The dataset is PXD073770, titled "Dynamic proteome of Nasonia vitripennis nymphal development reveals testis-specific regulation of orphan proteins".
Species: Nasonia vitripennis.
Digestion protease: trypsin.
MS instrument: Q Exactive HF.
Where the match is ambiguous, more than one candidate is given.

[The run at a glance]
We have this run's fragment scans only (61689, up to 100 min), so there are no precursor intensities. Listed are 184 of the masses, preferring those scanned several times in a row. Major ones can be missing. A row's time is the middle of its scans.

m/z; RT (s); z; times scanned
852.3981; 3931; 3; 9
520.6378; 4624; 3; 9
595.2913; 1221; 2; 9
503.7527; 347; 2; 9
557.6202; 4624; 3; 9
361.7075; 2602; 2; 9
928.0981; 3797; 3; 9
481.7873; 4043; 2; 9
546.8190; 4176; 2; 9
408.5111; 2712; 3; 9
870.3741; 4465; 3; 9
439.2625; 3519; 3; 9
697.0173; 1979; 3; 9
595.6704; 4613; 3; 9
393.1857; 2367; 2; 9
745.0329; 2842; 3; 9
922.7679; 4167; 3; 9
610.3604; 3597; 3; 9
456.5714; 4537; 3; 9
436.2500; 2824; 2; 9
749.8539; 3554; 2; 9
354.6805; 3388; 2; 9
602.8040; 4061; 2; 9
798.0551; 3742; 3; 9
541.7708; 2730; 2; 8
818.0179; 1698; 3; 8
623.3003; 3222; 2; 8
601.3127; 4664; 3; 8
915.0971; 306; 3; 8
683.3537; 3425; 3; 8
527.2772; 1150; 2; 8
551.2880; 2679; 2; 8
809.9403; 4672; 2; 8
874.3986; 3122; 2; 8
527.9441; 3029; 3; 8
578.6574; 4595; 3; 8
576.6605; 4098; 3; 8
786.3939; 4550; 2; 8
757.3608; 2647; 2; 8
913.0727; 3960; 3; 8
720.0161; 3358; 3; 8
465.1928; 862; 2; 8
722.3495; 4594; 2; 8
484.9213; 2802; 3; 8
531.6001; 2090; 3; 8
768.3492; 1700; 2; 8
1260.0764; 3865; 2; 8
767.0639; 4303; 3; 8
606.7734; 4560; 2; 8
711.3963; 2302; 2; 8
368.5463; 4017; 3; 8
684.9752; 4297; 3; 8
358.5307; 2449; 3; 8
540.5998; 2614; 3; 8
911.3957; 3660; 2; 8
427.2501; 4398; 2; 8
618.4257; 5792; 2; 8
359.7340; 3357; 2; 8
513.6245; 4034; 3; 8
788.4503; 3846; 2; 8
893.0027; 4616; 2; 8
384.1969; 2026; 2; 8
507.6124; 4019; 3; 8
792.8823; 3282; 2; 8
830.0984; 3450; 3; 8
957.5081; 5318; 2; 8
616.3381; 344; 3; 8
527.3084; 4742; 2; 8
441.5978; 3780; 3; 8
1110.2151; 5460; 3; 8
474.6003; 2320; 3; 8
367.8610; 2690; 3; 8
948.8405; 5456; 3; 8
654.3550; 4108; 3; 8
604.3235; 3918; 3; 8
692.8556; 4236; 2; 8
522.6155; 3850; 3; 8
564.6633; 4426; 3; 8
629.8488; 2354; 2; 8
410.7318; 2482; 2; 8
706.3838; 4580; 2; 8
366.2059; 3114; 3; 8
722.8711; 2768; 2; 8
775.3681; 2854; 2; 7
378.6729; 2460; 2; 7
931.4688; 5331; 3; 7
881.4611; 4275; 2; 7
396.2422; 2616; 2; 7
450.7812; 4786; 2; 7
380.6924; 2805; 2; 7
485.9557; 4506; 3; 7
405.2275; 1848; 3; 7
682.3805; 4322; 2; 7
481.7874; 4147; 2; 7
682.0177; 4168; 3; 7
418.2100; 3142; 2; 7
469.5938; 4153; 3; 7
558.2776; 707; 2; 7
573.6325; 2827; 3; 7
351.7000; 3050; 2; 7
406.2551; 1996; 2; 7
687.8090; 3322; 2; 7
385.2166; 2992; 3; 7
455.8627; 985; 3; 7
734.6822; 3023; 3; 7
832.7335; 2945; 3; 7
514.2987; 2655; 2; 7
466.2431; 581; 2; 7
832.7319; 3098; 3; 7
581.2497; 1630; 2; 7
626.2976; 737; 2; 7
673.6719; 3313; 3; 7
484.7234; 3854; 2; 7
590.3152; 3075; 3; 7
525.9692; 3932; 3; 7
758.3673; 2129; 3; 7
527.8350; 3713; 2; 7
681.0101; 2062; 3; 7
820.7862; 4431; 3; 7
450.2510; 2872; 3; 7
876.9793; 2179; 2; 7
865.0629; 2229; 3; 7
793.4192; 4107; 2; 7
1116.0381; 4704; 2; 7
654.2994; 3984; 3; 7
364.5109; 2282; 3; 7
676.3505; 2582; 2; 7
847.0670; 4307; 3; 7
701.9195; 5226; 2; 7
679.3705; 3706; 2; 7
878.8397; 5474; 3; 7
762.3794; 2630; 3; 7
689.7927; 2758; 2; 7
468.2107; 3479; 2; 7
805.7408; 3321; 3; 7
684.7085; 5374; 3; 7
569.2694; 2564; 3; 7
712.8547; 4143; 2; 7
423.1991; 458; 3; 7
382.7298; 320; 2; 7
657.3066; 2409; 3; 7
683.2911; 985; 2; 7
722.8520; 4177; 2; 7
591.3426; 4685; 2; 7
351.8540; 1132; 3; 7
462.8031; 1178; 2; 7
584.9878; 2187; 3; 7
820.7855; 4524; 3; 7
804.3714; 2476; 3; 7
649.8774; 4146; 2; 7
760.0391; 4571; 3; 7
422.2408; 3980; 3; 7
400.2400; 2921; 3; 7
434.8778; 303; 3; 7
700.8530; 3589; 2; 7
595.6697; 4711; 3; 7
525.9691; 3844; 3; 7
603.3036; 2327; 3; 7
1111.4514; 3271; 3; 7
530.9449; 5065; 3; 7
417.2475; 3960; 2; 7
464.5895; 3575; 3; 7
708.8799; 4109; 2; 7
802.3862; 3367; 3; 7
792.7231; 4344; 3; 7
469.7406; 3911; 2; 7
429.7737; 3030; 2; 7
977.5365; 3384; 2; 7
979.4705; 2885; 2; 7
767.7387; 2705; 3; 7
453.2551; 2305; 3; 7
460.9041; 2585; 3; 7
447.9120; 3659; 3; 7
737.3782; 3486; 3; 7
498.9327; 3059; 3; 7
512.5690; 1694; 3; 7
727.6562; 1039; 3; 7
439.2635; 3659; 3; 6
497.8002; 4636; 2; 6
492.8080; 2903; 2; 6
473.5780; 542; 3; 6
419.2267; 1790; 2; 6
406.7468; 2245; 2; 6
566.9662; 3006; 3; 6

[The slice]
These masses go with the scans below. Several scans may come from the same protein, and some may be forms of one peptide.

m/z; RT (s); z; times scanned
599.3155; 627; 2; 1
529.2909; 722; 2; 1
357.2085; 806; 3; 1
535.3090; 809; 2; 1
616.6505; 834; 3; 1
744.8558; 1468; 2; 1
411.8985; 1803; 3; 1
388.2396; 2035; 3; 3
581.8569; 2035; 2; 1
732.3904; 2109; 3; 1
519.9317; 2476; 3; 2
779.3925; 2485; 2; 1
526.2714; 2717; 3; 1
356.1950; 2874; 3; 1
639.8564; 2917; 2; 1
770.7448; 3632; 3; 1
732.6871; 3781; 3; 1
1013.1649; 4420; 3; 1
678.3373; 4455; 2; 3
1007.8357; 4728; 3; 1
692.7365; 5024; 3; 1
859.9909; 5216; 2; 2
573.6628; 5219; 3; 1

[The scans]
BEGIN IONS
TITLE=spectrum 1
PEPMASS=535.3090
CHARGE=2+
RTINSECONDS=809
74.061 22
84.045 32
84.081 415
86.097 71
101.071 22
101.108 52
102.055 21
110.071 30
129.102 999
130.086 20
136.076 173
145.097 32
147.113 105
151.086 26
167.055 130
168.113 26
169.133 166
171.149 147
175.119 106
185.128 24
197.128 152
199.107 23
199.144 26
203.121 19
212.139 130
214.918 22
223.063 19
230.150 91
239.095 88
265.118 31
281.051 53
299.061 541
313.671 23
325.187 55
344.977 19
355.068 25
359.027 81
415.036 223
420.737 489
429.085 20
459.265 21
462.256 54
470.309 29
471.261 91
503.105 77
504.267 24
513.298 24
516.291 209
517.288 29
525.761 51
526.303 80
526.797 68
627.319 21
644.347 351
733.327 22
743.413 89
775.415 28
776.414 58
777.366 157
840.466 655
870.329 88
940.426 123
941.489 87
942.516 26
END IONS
Top candidate: KTPVQGGGGLR [99%]
Source protein: Colicin E3-like ribonuclease domain-containing protein (A0A7M7QIC8)
Marked peaks: 74.061: immonium T, 84.045: immonium Q-NH3, 84.081: immonium K-NH3, 86.097: immonium L/I, 101.071: immonium Q, 101.108: a1, 175.119: y1, 212.139: b2-H2O, 230.150: b2, 325.187: internal PVQ, 420.737: y9++, 459.265: y5, 462.256: y10-H2O++, 471.261: y10++, 516.291: y6, 526.303: precursor-H2O++, 526.797: precursor-NH3++, 627.319: y7-NH3, 644.347: y7, 743.413: y8, 840.466: y9

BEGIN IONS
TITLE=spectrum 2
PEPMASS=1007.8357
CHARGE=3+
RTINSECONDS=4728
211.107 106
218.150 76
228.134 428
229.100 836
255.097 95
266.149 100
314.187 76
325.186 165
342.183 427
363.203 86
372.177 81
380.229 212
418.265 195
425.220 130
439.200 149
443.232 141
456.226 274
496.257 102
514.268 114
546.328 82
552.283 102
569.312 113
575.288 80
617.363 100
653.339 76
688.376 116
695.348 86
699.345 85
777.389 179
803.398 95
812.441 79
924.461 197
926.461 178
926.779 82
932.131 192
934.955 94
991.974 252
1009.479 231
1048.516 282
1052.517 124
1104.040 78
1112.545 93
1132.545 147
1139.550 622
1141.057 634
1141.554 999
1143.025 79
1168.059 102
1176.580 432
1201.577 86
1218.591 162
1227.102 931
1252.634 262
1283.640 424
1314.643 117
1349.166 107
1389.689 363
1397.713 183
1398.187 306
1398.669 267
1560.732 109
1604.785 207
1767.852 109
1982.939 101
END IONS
Top candidate: LNPMITAGQINTYSQHISQFC[Carbamidomethyl]AQSLAK [99%]
Source protein: Eukaryotic translation initiation factor 3 subunit H (100120190, A0A7M7LLN4)
Marked peaks: 211.107: b2-NH3, 218.150: y2, 228.134: b2, 229.100: internal PM, 325.186: b3, 342.183: internal PMI, 418.265: y4, 439.200: b4-NH3, 443.232: internal PMIT, 456.226: b4, 514.268: internal PMITA, 546.328: y5, 552.283: b5-NH3, 569.312: b5, 617.363: y6, 653.339: b6-NH3, 695.348: y12++, 777.389: y7, 924.461: y8, 932.131: y25+++, 934.955: y16++, 991.974: y17++, 1048.516: y18++, 1052.517: y9, 1104.040: y19-NH3++, 1112.545: y19++, 1132.545: y20-NH3++, 1139.550: y10, 1141.057: y20++, 1141.554: y20++ 13C, 1168.059: y21-NH3++, 1176.580: y21++, 1218.591: y22-NH3++, 1227.102: y22++, 1252.634: y11, 1283.640: y23++, 1349.166: y24++, 1389.689: y12, 1604.785: y14, 1767.852: y15, 1982.939: y17

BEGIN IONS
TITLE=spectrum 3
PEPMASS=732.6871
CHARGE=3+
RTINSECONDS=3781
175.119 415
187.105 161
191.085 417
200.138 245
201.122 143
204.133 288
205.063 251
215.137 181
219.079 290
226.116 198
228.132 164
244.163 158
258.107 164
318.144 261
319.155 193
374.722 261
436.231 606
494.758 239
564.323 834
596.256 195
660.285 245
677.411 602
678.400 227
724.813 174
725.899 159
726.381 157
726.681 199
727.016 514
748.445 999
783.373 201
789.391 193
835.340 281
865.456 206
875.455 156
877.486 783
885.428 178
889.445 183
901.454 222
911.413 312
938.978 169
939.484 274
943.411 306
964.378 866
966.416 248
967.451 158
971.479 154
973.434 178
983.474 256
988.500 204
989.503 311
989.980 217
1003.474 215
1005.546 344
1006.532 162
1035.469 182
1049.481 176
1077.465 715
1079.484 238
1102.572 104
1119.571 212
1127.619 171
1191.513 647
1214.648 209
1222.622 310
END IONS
Top candidate: SMMDRVDELNQEAIKFNR [99%]
Source protein: Eukaryotic translation initiation factor 3 subunit H (100120190, A0A7M7LLN4)
Marked peaks: 175.119: y1, 191.085: a2, 200.138: internal LN-CO, 219.079: b2, 228.132: internal LN, 258.107: internal QE, 374.722: y6++, 436.231: y3, 494.758: y8-NH3++, 564.323: y4, 596.256: b10++, 660.285: b11++, 677.411: y5, 724.813: b12++, 726.681: precursor-H2O+++, 727.016: precursor-NH3+++, 748.445: y6, 835.340: b7, 877.486: y7, 964.378: b8, 989.503: y16++, 1005.546: y8, 1077.465: b9, 1102.572: y9-NH3, 1119.571: y9, 1191.513: b10, 1214.648: y10-H2O

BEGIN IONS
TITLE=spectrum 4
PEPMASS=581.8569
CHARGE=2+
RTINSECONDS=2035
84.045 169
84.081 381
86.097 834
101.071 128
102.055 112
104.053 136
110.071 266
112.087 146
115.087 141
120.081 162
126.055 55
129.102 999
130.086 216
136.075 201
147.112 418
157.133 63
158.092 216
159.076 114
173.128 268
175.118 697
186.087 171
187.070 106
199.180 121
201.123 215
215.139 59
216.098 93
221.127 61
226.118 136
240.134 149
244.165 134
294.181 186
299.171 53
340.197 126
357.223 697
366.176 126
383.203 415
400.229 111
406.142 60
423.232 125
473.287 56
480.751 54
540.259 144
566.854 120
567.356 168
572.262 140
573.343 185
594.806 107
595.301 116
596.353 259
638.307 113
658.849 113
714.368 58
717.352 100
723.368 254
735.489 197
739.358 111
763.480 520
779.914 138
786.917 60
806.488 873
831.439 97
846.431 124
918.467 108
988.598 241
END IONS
Top candidate: SLRPIPVPQR [98%]
Source protein: Eukaryotic translation initiation factor 3 subunit H (100120190, A0A7M7LLN4)
Marked peaks: 84.045: immonium Q-NH3, 86.097: immonium L/I, 101.071: immonium Q, 112.087: immonium R-NH3, 158.092: y1-NH3, 173.128: a2, 175.118: y1, 201.123: b2, 226.118: internal PQ, 294.181: internal PVP, 340.197: b3-NH3, 357.223: b3, 383.203: y3-NH3, 400.229: y3, 473.287: y8-NH3++, 567.356: b5, 573.343: precursor-NH3++, 596.353: y5, 735.489: a7, 763.480: b7, 806.488: y7, 988.598: b9

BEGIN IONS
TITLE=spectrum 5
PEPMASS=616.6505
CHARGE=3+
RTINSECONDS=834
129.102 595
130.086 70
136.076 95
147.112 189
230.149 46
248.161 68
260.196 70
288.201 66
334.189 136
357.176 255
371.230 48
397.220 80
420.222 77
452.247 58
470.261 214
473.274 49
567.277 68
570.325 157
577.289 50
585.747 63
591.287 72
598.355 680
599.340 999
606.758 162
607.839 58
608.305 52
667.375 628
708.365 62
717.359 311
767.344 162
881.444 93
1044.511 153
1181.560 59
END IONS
Top candidate: KGQTPPGQSYHPPPQTK [99%]
Source protein: Colicin E3-like ribonuclease domain-containing protein (A0A7M7QIC8)
Marked peaks: 129.102: y1-H2O, 130.086: y1-NH3, 136.076: immonium Y, 147.112: y1, 230.149: y2-H2O, 248.161: y2, 334.189: y6++, 397.220: b4-H2O, 420.222: internal PPPQ, 473.274: y4, 570.325: y5, 591.287: b11++, 667.375: y6, 708.365: y13-H2O++, 717.359: y13++, 881.444: b9, 1044.511: b10, 1181.560: b11

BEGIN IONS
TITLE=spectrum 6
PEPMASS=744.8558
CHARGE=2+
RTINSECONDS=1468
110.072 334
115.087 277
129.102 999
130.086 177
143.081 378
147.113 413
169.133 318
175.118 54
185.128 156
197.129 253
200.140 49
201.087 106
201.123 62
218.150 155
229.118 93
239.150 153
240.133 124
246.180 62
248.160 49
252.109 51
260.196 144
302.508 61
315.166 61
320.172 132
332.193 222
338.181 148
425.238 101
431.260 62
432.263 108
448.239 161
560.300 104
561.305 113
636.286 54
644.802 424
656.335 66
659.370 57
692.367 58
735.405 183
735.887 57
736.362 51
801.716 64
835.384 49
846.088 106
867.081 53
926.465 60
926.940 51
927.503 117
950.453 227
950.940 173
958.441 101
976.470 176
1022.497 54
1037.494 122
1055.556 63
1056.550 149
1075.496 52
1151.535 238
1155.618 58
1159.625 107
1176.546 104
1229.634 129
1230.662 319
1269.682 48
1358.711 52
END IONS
Top candidate: SIHNSSNC[Carbamidomethyl]SLELK [99%]
Source protein: C3H1-type domain-containing protein (100115800, A0A7M7ITN3)
Marked peaks: 110.072: immonium H, 129.102: y1-H2O, 130.086: y1-NH3, 147.113: y1, 201.123: b2, 260.196: y2, 320.172: b3-H2O, 338.181: b3, 636.286: y11-NH3++, 644.802: y11++, 950.453: y8, 1037.494: y9, 1151.535: y10

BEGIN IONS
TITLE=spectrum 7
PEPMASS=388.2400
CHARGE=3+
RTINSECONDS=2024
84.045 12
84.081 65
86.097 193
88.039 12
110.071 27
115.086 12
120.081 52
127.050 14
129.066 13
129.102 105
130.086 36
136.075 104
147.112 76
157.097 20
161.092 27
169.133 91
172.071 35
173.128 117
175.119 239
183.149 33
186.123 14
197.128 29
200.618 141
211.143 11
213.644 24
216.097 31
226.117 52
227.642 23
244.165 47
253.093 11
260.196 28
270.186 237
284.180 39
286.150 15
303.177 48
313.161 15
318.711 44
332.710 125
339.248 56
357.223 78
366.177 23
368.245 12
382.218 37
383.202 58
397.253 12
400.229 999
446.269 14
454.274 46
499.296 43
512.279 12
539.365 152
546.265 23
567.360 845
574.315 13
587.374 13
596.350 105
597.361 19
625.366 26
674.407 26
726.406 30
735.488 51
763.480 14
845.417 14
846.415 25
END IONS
The same neutral mass as scan 4, in a different charge state and at about the same time. Shared peaks include scan 4's b3, b5, b7, y1, y3 and y5.
Top candidate: SLRPIPVPQR [99%]
Source protein: Eukaryotic translation initiation factor 3 subunit H (100120190, A0A7M7LLN4)
Marked peaks: 84.045: immonium Q-NH3, 86.097: immonium L/I, 169.133: internal PV-CO, 173.128: a2, 175.119: y1, 183.149: internal PI-CO, 197.128: internal PV, 200.618: y3++, 211.143: internal PI, 226.117: internal PQ, 227.642: b4++, 284.180: b5++, 286.150: y2-NH3, 303.177: y2, 332.710: b6++, 357.223: b3, 382.218: y3-H2O, 383.202: y3-NH3, 400.229: y3, 454.274: b4, 499.296: y4, 539.365: a5, 567.360: b5, 596.350: y5, 735.488: a7, 763.480: b7

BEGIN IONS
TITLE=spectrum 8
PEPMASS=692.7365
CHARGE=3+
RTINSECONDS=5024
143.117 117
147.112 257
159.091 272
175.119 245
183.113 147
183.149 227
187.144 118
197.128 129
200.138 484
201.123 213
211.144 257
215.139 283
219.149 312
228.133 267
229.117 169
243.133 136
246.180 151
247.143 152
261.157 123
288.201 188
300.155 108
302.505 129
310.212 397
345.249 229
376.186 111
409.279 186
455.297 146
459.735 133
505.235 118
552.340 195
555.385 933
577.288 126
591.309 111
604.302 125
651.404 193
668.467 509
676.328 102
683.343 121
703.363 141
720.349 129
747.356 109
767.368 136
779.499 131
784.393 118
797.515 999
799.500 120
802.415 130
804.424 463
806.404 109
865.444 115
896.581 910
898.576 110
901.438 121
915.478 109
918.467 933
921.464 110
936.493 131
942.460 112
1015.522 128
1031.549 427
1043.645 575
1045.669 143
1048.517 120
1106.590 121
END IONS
Top candidate: NLKVGYENLFVELPIVVK with an M+2 precursor [99%]
Source protein: Eukaryotic translation initiation factor 3 subunit H (100120190, A0A7M7LLN4)
Marked peaks: 147.112: y1, 183.149: internal LP-CO, 200.138: a2, 201.123: internal VE-CO, 211.144: internal LP, 215.139: internal EL-CO, 219.149: b4-H2O++, 228.133: b2, 229.117: internal VE, 243.133: internal EL, 246.180: y2, 247.143: internal FV, 261.157: internal LF, 310.212: internal PIV, 345.249: y3, 376.186: internal FVE, 409.279: internal PIVV, 455.297: b4, 459.735: b8++, 555.385: y5, 668.467: y6, 779.499: y7-H2O, 797.515: y7, 804.424: b7, 896.581: y8, 901.438: b8-NH3, 918.467: b8, 1031.549: b9, 1043.645: y9

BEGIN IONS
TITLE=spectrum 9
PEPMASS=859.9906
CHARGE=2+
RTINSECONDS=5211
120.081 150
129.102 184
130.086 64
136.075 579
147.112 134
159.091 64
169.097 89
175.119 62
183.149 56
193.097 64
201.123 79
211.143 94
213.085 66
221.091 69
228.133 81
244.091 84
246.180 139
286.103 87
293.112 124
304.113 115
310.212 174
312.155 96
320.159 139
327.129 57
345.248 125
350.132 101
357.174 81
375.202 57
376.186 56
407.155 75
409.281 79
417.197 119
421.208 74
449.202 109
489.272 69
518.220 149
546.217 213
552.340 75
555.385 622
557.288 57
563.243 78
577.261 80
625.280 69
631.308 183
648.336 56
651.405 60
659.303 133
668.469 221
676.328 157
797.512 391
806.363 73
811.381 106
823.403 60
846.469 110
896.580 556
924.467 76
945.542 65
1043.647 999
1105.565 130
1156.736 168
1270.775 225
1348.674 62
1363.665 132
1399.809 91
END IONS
Top candidate: VGYENLFVELPIVVK [99%]
Source protein: Eukaryotic translation initiation factor 3 subunit H (100120190, A0A7M7LLN4)
Marked peaks: 120.081: immonium F, 129.102: a2, 130.086: y1-NH3, 136.075: immonium Y, 147.112: y1, 183.149: internal LP-CO, 193.097: internal GY-CO, 211.143: internal LP, 221.091: internal GY, 228.133: internal NL, 244.091: internal EN, 246.180: y2, 293.112: internal YE, 310.212: internal PIV, 320.159: b3, 345.248: y3, 350.132: internal GYE, 357.174: internal ENL, 375.202: internal NLF, 376.186: internal FVE, 407.155: internal YEN, 409.281: internal PIVV, 421.208: a4, 449.202: b4, 489.272: internal LFVE, 546.217: b5-NH3, 555.385: y5, 563.243: b5, 648.336: a6, 659.303: b6-NH3, 668.469: y6, 676.328: b6, 797.512: y7, 806.363: b7-NH3, 823.403: b7, 896.580: y8, 1043.647: y9, 1156.736: y10, 1270.775: y11, 1399.809: y12
Further peaks fit a co-eluting peptide: SSEIVPDVLTTAPNDLLSVSFEDK (3+, m/z 859.44): 304.113: b3, 417.197: b4, 625.280: y5, 811.381: y7, 924.467: y8, 1363.665: y12

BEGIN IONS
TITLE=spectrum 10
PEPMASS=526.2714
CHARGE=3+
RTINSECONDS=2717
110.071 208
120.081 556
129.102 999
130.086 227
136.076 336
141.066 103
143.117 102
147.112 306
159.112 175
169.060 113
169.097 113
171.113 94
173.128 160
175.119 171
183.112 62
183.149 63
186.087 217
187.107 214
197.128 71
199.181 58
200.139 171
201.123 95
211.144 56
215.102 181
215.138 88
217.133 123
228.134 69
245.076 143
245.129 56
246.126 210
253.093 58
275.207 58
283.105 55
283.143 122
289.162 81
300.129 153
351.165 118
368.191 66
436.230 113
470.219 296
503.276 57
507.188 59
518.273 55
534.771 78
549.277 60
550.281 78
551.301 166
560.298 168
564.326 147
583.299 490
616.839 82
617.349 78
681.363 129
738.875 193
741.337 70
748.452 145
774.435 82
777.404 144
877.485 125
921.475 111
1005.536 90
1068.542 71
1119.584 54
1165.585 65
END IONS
Top candidate: VDELNQEAIKFNR with an M+1 precursor [90%]
Source protein: Eukaryotic translation initiation factor 3 subunit H (100120190, A0A7M7LLN4)
Marked peaks: 120.081: immonium F, 175.119: y1, 187.107: a2, 215.102: b2, 289.162: y2, 436.230: y3, 503.276: y8++, 560.298: y9++, 564.326: y4, 616.839: y10++, 681.363: y11++, 738.875: y12++, 748.452: y6, 877.485: y7, 1005.536: y8, 1119.584: y9

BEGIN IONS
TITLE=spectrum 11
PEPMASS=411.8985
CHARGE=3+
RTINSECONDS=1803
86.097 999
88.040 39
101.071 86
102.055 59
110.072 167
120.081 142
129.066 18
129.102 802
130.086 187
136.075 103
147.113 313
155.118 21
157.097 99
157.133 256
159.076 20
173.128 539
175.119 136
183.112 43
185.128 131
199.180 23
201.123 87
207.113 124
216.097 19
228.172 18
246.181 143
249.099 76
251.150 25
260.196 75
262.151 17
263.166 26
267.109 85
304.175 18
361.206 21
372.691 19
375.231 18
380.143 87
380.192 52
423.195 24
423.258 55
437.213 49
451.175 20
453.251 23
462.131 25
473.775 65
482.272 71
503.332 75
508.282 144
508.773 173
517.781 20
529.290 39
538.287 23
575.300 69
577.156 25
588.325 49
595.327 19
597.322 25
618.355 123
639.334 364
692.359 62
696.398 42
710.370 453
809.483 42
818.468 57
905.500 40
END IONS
Top candidate: TVQSSIDSLRK [99%]
Source protein: C3H1-type domain-containing protein (100115800, A0A7M7ITN3)
Marked peaks: 86.097: immonium L/I, 88.040: immonium D, 101.071: immonium Q, 129.102: y1-H2O, 130.086: y1-NH3, 147.113: y1, 173.128: a2, 183.112: b2-H2O, 201.123: b2, 453.251: y8++, 503.332: y4, 508.282: y9-H2O++, 508.773: y9-NH3++, 618.355: y5, 818.468: y7, 905.500: y8

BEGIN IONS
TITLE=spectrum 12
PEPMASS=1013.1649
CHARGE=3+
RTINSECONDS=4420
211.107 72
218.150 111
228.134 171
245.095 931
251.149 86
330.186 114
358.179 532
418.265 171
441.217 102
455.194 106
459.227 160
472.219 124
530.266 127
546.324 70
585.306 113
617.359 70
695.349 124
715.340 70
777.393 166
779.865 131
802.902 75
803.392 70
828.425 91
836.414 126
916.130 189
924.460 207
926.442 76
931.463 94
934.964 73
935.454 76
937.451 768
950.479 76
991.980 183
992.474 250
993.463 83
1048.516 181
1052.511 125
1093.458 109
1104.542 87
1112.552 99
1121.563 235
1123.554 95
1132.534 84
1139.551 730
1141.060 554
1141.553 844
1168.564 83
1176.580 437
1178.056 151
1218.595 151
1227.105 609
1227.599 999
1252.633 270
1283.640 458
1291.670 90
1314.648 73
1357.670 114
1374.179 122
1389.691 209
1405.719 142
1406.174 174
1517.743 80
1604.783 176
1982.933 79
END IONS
Against scan 2, the neutral mass is about 15.99 Da heavier. Recurring here: scan 2's y17, y17++, y18++, y19++, y20++, y21++, y22++ and y23++. Shifted by that mass, divided by the ion's charge: scan 2's b4 to 472.219, b5 to 585.306, y25+++ to 937.451.
Top candidate: LNPM[Oxidation]ITAGQINTYSQHISQFC[Carbamidomethyl]AQSLAK [99%]
Source protein: Eukaryotic translation initiation factor 3 subunit H (100120190, A0A7M7LLN4)
Marked peaks: 211.107: b2-NH3, 218.150: y2, 228.134: b2, 245.095: internal PM[Oxidation], 251.149: internal HI, 358.179: internal PM[Oxidation]I, 418.265: y4, 455.194: b4-NH3, 459.227: internal PM[Oxidation]IT, 472.219: b4, 530.266: internal PM[Oxidation]ITA, 546.324: y5, 585.306: b5, 617.359: y6, 695.349: y12++, 777.393: y7, 802.902: y14++, 924.460: y8, 926.442: y16-NH3++, 937.451: y25+++, 991.980: y17++, 992.474: y17++ 13C, 1048.516: y18++, 1052.511: y9, 1112.552: y19++, 1132.534: y20-NH3++, 1139.551: y10, 1141.060: y20++, 1141.553: y20++ 13C, 1176.580: y21++, 1218.595: y22-NH3++, 1227.105: y22++, 1227.599: y22++ 13C, 1252.633: y11, 1283.640: y23++, 1389.691: y12, 1517.743: y13, 1604.783: y14, 1982.933: y17

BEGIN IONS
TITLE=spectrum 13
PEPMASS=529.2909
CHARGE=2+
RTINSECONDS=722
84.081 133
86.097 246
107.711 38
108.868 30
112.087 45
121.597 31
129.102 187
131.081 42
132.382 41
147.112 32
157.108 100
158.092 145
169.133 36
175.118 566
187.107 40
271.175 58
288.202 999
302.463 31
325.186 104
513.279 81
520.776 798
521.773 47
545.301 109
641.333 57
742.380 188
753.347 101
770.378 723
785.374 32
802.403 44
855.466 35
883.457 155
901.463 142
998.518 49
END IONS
Top candidate: RVQEQELR [99%]
Source protein: Eukaryotic translation initiation factor 3 subunit H (100120190, A0A7M7LLN4)
Marked peaks: 86.097: immonium L/I, 112.087: immonium R-NH3, 157.108: y1-H2O, 158.092: y1-NH3, 175.118: y1, 271.175: y2-NH3, 288.202: y2, 513.279: b4, 520.776: precursor-NH3++, 545.301: y4, 641.333: b5, 742.380: a6, 753.347: b6-NH3, 770.378: b6, 785.374: y6-NH3, 802.403: y6, 855.466: a7, 883.457: b7, 901.463: y7

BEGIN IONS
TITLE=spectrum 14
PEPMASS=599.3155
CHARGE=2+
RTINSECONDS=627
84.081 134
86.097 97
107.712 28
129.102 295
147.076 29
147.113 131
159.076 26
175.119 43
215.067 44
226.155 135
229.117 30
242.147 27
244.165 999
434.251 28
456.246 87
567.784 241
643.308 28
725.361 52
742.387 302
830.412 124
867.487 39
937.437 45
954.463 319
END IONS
Top candidate: TGNQNKVPDPK [99%]
Source protein: Colicin E3-like ribonuclease domain-containing protein (A0A7M7QIC8)
Marked peaks: 84.081: immonium K-NH3, 129.102: y1-H2O, 147.113: y1, 159.076: b2, 226.155: y2-H2O, 244.165: y2, 456.246: y4, 725.361: b7-NH3, 742.387: b7, 937.437: b9-NH3, 954.463: b9

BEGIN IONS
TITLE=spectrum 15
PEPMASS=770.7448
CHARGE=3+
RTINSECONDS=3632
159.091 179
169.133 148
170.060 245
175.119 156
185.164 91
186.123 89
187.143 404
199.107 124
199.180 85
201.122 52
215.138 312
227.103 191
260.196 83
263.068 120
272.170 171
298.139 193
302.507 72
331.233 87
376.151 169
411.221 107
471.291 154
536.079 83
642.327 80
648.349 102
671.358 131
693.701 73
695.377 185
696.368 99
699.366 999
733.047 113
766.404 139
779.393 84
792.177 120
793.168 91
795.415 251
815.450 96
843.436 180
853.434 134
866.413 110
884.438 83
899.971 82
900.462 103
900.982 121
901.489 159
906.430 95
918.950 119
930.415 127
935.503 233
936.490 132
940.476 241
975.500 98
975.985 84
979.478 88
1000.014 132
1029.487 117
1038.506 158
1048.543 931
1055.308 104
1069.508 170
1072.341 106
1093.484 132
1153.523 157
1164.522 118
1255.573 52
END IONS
Top candidate: LTPEAIKLYKDNEFTSEALK [99%]
Source protein: Eukaryotic translation initiation factor 3 subunit H (100120190, A0A7M7LLN4)
Marked peaks: 187.143: a2, 215.138: b2, 260.196: y2, 298.139: internal PEA, 331.233: y3, 411.221: internal PEAI, 648.349: y6, 699.366: y18+++, 733.047: y19+++, 779.393: y13++, 795.415: y7, 843.436: y14++, 899.971: y15++, 935.503: y16++, 1000.014: y17++, 1038.506: y9, 1048.543: y18++, 1153.523: y10

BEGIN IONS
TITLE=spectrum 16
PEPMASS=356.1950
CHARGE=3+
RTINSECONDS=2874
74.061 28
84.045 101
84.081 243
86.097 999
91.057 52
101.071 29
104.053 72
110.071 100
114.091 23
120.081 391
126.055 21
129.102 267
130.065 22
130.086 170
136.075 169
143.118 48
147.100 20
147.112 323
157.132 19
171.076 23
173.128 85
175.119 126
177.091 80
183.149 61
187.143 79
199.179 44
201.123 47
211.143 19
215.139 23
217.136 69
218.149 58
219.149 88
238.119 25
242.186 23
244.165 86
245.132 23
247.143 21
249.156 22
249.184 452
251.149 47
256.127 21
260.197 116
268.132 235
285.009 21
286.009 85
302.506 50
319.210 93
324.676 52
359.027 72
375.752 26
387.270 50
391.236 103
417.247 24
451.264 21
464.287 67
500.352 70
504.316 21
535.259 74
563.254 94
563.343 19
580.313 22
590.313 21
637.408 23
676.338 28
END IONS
Top candidate: SDRGFLMLK [99%]
Source protein: Eukaryotic translation initiation factor 3 subunit H (100120190, A0A7M7LLN4)
Marked peaks: 74.061: y1++, 84.081: immonium K-NH3, 86.097: immonium L/I, 104.053: immonium M, 120.081: immonium F, 129.102: y1-H2O, 130.086: y1-NH3, 147.112: y1, 242.186: y2-H2O, 260.197: y2, 391.236: y3, 504.316: y4, 535.259: a5, 563.254: b5, 676.338: b6

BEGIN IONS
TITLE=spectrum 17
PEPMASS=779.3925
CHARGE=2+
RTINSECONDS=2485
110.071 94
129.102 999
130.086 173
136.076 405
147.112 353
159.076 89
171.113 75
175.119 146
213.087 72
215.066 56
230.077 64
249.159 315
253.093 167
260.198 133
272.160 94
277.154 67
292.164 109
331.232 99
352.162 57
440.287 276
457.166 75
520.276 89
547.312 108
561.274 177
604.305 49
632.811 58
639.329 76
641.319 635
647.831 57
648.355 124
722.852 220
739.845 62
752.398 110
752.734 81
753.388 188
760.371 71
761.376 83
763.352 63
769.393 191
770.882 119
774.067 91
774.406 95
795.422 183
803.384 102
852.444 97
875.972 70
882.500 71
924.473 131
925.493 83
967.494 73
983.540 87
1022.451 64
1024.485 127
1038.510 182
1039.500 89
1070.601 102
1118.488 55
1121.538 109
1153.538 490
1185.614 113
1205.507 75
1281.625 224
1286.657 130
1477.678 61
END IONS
Against scan 15, this peptide measures about 752.44 Da lighter. Recurring here: scan 15's y2, y3, y6, y7, y9 and y10.
Top candidate: LYKDNEFTSEALK [99%]
Source protein: Eukaryotic translation initiation factor 3 subunit H (100120190, A0A7M7LLN4)
Marked peaks: 129.102: y1-H2O, 130.086: y1-NH3, 136.076: immonium Y, 147.112: y1, 230.077: internal DN, 249.159: a2, 260.198: y2, 277.154: b2, 292.164: internal YK, 331.232: y3, 520.276: b4, 547.312: y5, 632.811: y11-NH3++, 641.319: y11++, 648.355: y6, 722.852: y12++, 763.352: b6, 770.882: precursor-NH3++, 795.422: y7, 924.473: y8, 1038.510: y9, 1153.538: y10, 1281.625: y11

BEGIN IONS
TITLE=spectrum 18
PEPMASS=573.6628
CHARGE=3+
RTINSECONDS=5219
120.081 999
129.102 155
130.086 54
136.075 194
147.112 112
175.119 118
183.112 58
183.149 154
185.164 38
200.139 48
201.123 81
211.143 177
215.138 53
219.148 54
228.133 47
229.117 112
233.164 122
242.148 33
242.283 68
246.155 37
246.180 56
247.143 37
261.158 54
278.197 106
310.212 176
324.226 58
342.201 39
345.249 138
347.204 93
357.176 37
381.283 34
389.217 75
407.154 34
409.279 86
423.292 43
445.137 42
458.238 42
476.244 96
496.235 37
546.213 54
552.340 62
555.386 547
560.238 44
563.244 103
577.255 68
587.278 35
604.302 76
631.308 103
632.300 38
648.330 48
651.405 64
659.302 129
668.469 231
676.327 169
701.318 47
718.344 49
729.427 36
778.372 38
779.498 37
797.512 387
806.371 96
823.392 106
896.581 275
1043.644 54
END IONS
Same neutral mass as scan 9, at another charge and at about the same time. Shared peaks include scan 9's y1, y2, y3, y5, y6, y7, y8 and y9.
Top candidate: VGYENLFVELPIVVK [99%]
Source protein: Eukaryotic translation initiation factor 3 subunit H (100120190, A0A7M7LLN4)
Marked peaks: 120.081: immonium F, 129.102: a2, 130.086: y1-NH3, 136.075: immonium Y, 147.112: y1, 183.149: internal LP-CO, 200.139: internal NL-CO, 201.123: internal VE-CO, 211.143: internal LP, 219.148: internal FV-CO, 228.133: internal NL, 229.117: internal VE, 233.164: internal LF-CO, 246.180: y2, 247.143: internal FV, 261.158: internal LF, 278.197: y5++, 310.212: internal PIV, 324.226: internal LPI, 342.201: internal VEL, 345.249: y3, 357.176: internal ENL, 407.154: internal YEN, 409.279: internal PIVV, 423.292: internal LPIV, 546.213: b5-NH3, 555.386: y5, 563.244: b5, 648.330: a6, 659.302: b6-NH3, 668.469: y6, 676.327: b6, 779.498: y7-H2O, 797.512: y7, 806.371: b7-NH3, 823.392: b7, 896.581: y8, 1043.644: y9

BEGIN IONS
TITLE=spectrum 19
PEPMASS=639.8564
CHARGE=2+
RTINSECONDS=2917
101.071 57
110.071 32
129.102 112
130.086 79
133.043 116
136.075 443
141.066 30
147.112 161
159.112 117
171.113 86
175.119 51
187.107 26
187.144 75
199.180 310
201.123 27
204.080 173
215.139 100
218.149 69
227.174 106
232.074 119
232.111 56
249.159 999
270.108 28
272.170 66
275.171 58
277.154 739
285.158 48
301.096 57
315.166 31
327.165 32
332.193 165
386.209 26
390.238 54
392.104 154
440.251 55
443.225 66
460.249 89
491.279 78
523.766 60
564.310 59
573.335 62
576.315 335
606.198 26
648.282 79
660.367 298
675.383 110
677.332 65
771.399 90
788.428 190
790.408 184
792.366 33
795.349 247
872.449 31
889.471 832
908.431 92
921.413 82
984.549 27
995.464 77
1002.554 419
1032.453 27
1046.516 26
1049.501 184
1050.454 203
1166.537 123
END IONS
Top candidate: LYITQSLQNAK [99%]
Source protein: Eukaryotic translation initiation factor 3 subunit H (100120190, A0A7M7LLN4)
Marked peaks: 101.071: immonium Q, 129.102: y1-H2O, 130.086: y1-NH3, 136.075: immonium Y, 147.112: y1, 187.144: internal IT-CO, 201.123: y2-NH3, 215.139: internal IT, 218.149: y2, 249.159: a2, 277.154: b2, 315.166: y3-NH3, 332.193: y3, 390.238: b3, 443.225: y4-NH3, 460.249: y4, 573.335: y5, 660.367: y6, 771.399: y7-NH3, 788.428: y7, 872.449: y8-NH3, 889.471: y8, 984.549: y9-H2O, 1002.554: y9
Further peaks fit a co-eluting peptide: C[Carbamidomethyl]AC[Carbamidomethyl]VDVPFGGAK (2+, m/z 640.79): 232.074: b2, 275.171: y3, 392.104: b3, 576.315: y6, 606.198: b5, 675.383: y7, 790.408: y8, 1049.501: y10

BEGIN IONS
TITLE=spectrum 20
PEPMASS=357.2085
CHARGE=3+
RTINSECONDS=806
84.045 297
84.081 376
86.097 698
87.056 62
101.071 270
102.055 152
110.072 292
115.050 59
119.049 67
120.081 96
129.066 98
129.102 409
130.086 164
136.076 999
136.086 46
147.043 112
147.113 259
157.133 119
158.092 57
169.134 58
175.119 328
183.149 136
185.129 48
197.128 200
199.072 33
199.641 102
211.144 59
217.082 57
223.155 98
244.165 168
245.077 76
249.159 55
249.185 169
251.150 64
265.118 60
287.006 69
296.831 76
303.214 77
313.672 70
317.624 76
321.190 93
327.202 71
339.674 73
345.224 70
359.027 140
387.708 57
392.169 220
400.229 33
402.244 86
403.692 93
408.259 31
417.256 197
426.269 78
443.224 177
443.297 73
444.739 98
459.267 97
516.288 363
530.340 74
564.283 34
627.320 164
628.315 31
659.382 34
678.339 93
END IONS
The same neutral mass as scan 1, at another charge and at about the same time. Shared peaks include scan 1's y1, y5 and y6.
Top candidate: KTPVQGGGGLR [99%]
Source protein: Colicin E3-like ribonuclease domain-containing protein (A0A7M7QIC8)
Marked peaks: 84.045: immonium Q-NH3, 84.081: immonium K-NH3, 86.097: immonium L/I, 101.071: immonium Q, 158.092: y1-NH3, 175.119: y1, 327.202: b3, 345.224: y3, 402.244: y4, 408.259: b4-H2O, 426.269: b4, 459.267: y5, 516.288: y6, 627.320: y7-NH3

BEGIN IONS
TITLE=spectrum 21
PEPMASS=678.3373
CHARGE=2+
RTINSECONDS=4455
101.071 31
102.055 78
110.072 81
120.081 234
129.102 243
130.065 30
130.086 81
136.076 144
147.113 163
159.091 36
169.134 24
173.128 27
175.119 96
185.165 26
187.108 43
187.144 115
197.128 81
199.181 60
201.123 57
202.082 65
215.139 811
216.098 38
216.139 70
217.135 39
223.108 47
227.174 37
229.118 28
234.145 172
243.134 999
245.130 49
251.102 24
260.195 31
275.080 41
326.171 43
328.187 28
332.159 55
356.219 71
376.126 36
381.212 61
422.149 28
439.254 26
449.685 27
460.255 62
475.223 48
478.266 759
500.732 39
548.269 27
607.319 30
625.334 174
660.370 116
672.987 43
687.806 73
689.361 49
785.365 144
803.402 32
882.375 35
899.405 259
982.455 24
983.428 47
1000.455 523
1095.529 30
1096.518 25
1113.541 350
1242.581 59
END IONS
Top candidate: LEITNC[Carbamidomethyl]FPFSK [99%]
Source protein: Eukaryotic translation initiation factor 3 subunit H (100120190, A0A7M7LLN4)
Marked peaks: 102.055: immonium E, 120.081: immonium F, 129.102: y1-H2O, 130.086: y1-NH3, 147.113: y1, 215.139: a2, 216.098: internal TN, 217.135: internal FP-CO, 234.145: y2, 243.134: b2, 245.130: internal FP, 275.080: internal NC[Carbamidomethyl], 332.159: internal PFS, 356.219: b3, 376.126: internal TNC[Carbamidomethyl], 381.212: y3, 422.149: internal NC[Carbamidomethyl]F, 439.254: b4-H2O, 460.255: y4-H2O, 478.266: y4, 500.732: y8++, 548.269: y9-H2O++, 607.319: y5-H2O, 625.334: y5, 785.365: y6, 882.375: y7-NH3, 899.405: y7, 983.428: y8-NH3, 1000.455: y8, 1095.529: y9-H2O, 1096.518: y9-NH3, 1113.541: y9, 1242.581: y10

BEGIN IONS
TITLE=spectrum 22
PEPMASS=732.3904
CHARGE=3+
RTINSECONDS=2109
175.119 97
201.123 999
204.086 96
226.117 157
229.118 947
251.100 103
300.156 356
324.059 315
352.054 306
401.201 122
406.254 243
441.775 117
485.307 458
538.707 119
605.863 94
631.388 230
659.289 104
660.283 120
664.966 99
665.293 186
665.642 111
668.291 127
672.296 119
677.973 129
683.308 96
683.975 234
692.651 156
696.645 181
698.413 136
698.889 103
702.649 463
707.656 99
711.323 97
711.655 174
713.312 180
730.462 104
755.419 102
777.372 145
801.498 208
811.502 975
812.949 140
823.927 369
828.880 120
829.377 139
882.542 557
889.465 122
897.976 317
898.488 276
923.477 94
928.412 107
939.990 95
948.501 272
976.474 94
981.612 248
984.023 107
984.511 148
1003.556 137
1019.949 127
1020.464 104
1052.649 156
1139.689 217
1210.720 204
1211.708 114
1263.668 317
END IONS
Top candidate: DLATGNNNGQASAVAPTKPQIK [90%]
Source protein: C3H1-type domain-containing protein (100115800, A0A7M7ITN3)
Marked peaks: 201.123: a2, 226.117: internal PQ, 229.118: b2, 300.156: b3, 401.201: b4, 406.254: y7++, 441.775: y8++, 485.307: y4, 605.863: y12++, 668.291: b7-H2O, 698.413: y14++, 755.419: y15++, 811.502: y7, 882.542: y8, 889.465: y18-NH3++, 897.976: y18++, 939.990: y19-NH3++, 948.501: y19++, 981.612: y9, 984.023: y20++, 1052.649: y10, 1139.689: y11, 1210.720: y12

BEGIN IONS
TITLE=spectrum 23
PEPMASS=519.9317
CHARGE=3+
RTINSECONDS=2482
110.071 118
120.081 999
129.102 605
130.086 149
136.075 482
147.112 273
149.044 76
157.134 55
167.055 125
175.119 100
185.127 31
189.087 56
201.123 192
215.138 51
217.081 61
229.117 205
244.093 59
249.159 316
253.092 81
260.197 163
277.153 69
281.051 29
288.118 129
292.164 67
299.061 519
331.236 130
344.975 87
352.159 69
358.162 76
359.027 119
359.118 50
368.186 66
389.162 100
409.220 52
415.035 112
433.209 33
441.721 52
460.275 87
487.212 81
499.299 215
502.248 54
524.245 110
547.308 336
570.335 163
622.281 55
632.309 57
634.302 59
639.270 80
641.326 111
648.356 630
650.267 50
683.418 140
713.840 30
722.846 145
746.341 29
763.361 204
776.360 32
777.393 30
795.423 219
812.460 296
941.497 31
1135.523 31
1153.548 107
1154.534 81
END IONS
Same neutral mass as scan 17, in a different charge state and at about the same time. Shared peaks include that scan's y2, y3, y5, y6, y7, y10, y11++ and y12++.
Top candidate: LYKDNEFTSEALK [99%]
Source protein: Eukaryotic translation initiation factor 3 subunit H (100120190, A0A7M7LLN4)
Marked peaks: 120.081: immonium F, 129.102: y1-H2O, 130.086: y1-NH3, 136.075: immonium Y, 147.112: y1, 157.134: internal AL-CO, 185.127: internal AL, 189.087: internal TS, 217.081: internal SE, 244.093: internal NE, 249.159: a2, 260.197: y2, 277.153: b2, 288.118: internal SEA, 292.164: internal YK, 331.236: y3, 359.118: internal DNE, 460.275: y4, 487.212: internal KDNE, 547.308: y5, 632.309: y11-H2O++, 641.326: y11++, 648.356: y6, 713.840: y12-H2O++, 722.846: y12++, 746.341: b6-NH3, 763.361: b6, 795.423: y7, 1135.523: y10-H2O, 1153.548: y10

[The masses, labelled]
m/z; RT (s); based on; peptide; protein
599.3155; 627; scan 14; TGNQNKVPDPK; Colicin E3-like ribonuclease domain-containing protein (A0A7M7QIC8)
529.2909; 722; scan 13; RVQEQELR; Eukaryotic translation initiation factor 3 subunit H (A0A7M7LLN4)
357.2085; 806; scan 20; KTPVQGGGGLR; Colicin E3-like ribonuclease domain-containing protein (A0A7M7QIC8)
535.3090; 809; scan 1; KTPVQGGGGLR; Colicin E3-like ribonuclease domain-containing protein (A0A7M7QIC8)
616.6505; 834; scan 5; KGQTPPGQSYHPPPQTK; Colicin E3-like ribonuclease domain-containing protein (A0A7M7QIC8)
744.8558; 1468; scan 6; SIHNSSNC[Carbamidomethyl]SLELK; C3H1-type domain-containing protein (A0A7M7ITN3)
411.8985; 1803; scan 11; TVQSSIDSLRK; C3H1-type domain-containing protein (A0A7M7ITN3)
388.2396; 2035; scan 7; SLRPIPVPQR; Eukaryotic translation initiation factor 3 subunit H (A0A7M7LLN4)
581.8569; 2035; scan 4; SLRPIPVPQR; Eukaryotic translation initiation factor 3 subunit H (A0A7M7LLN4)
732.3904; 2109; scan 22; DLATGNNNGQASAVAPTKPQIK; C3H1-type domain-containing protein (A0A7M7ITN3)
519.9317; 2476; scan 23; LYKDNEFTSEALK; Eukaryotic translation initiation factor 3 subunit H (A0A7M7LLN4)
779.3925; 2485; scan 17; LYKDNEFTSEALK; Eukaryotic translation initiation factor 3 subunit H (A0A7M7LLN4)
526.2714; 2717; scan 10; VDELNQEAIKFNR with an M+1 precursor; Eukaryotic translation initiation factor 3 subunit H (A0A7M7LLN4)
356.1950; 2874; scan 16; SDRGFLMLK; Eukaryotic translation initiation factor 3 subunit H (A0A7M7LLN4)
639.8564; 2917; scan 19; LYITQSLQNAK; Eukaryotic translation initiation factor 3 subunit H (A0A7M7LLN4)
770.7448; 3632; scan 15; LTPEAIKLYKDNEFTSEALK; Eukaryotic translation initiation factor 3 subunit H (A0A7M7LLN4)
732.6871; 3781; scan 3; SMMDRVDELNQEAIKFNR; Eukaryotic translation initiation factor 3 subunit H (A0A7M7LLN4)
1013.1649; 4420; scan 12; LNPM[Oxidation]ITAGQINTYSQHISQFC[Carbamidomethyl]AQSLAK; Eukaryotic translation initiation factor 3 subunit H (A0A7M7LLN4)
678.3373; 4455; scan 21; LEITNC[Carbamidomethyl]FPFSK; Eukaryotic translation initiation factor 3 subunit H (A0A7M7LLN4)
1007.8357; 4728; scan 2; LNPMITAGQINTYSQHISQFC[Carbamidomethyl]AQSLAK; Eukaryotic translation initiation factor 3 subunit H (A0A7M7LLN4)
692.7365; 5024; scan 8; NLKVGYENLFVELPIVVK with an M+2 precursor; Eukaryotic translation initiation factor 3 subunit H (A0A7M7LLN4)
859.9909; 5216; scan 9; VGYENLFVELPIVVK; Eukaryotic translation initiation factor 3 subunit H (A0A7M7LLN4)
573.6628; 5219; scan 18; VGYENLFVELPIVVK; Eukaryotic translation initiation factor 3 subunit H (A0A7M7LLN4)

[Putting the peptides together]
- Scans 1, 5, 14 and 20: 3 peptides of Colicin E3-like ribonuclease domain-containing protein (A0A7M7QIC8). These scans cover residues 77-93, 107-117 and 156-166 of its 174 residues.
- Scans 2, 3, 4, 7, 8, 9, 10, 12, 13, 15, 16, 17, 18, 19, 21 and 23: 12 peptides of Eukaryotic translation initiation factor 3 subunit H (100120190, A0A7M7LLN4). These scans cover residues 9-16, 58-68, 136-144, 148-185, 224-241 and 283-330 of its 337 residues.
- Scans 6, 11 and 22: 3 peptides of C3H1-type domain-containing protein (100115800, A0A7M7ITN3). These scans cover residues 522-534 and 758-790 of its 1015 residues.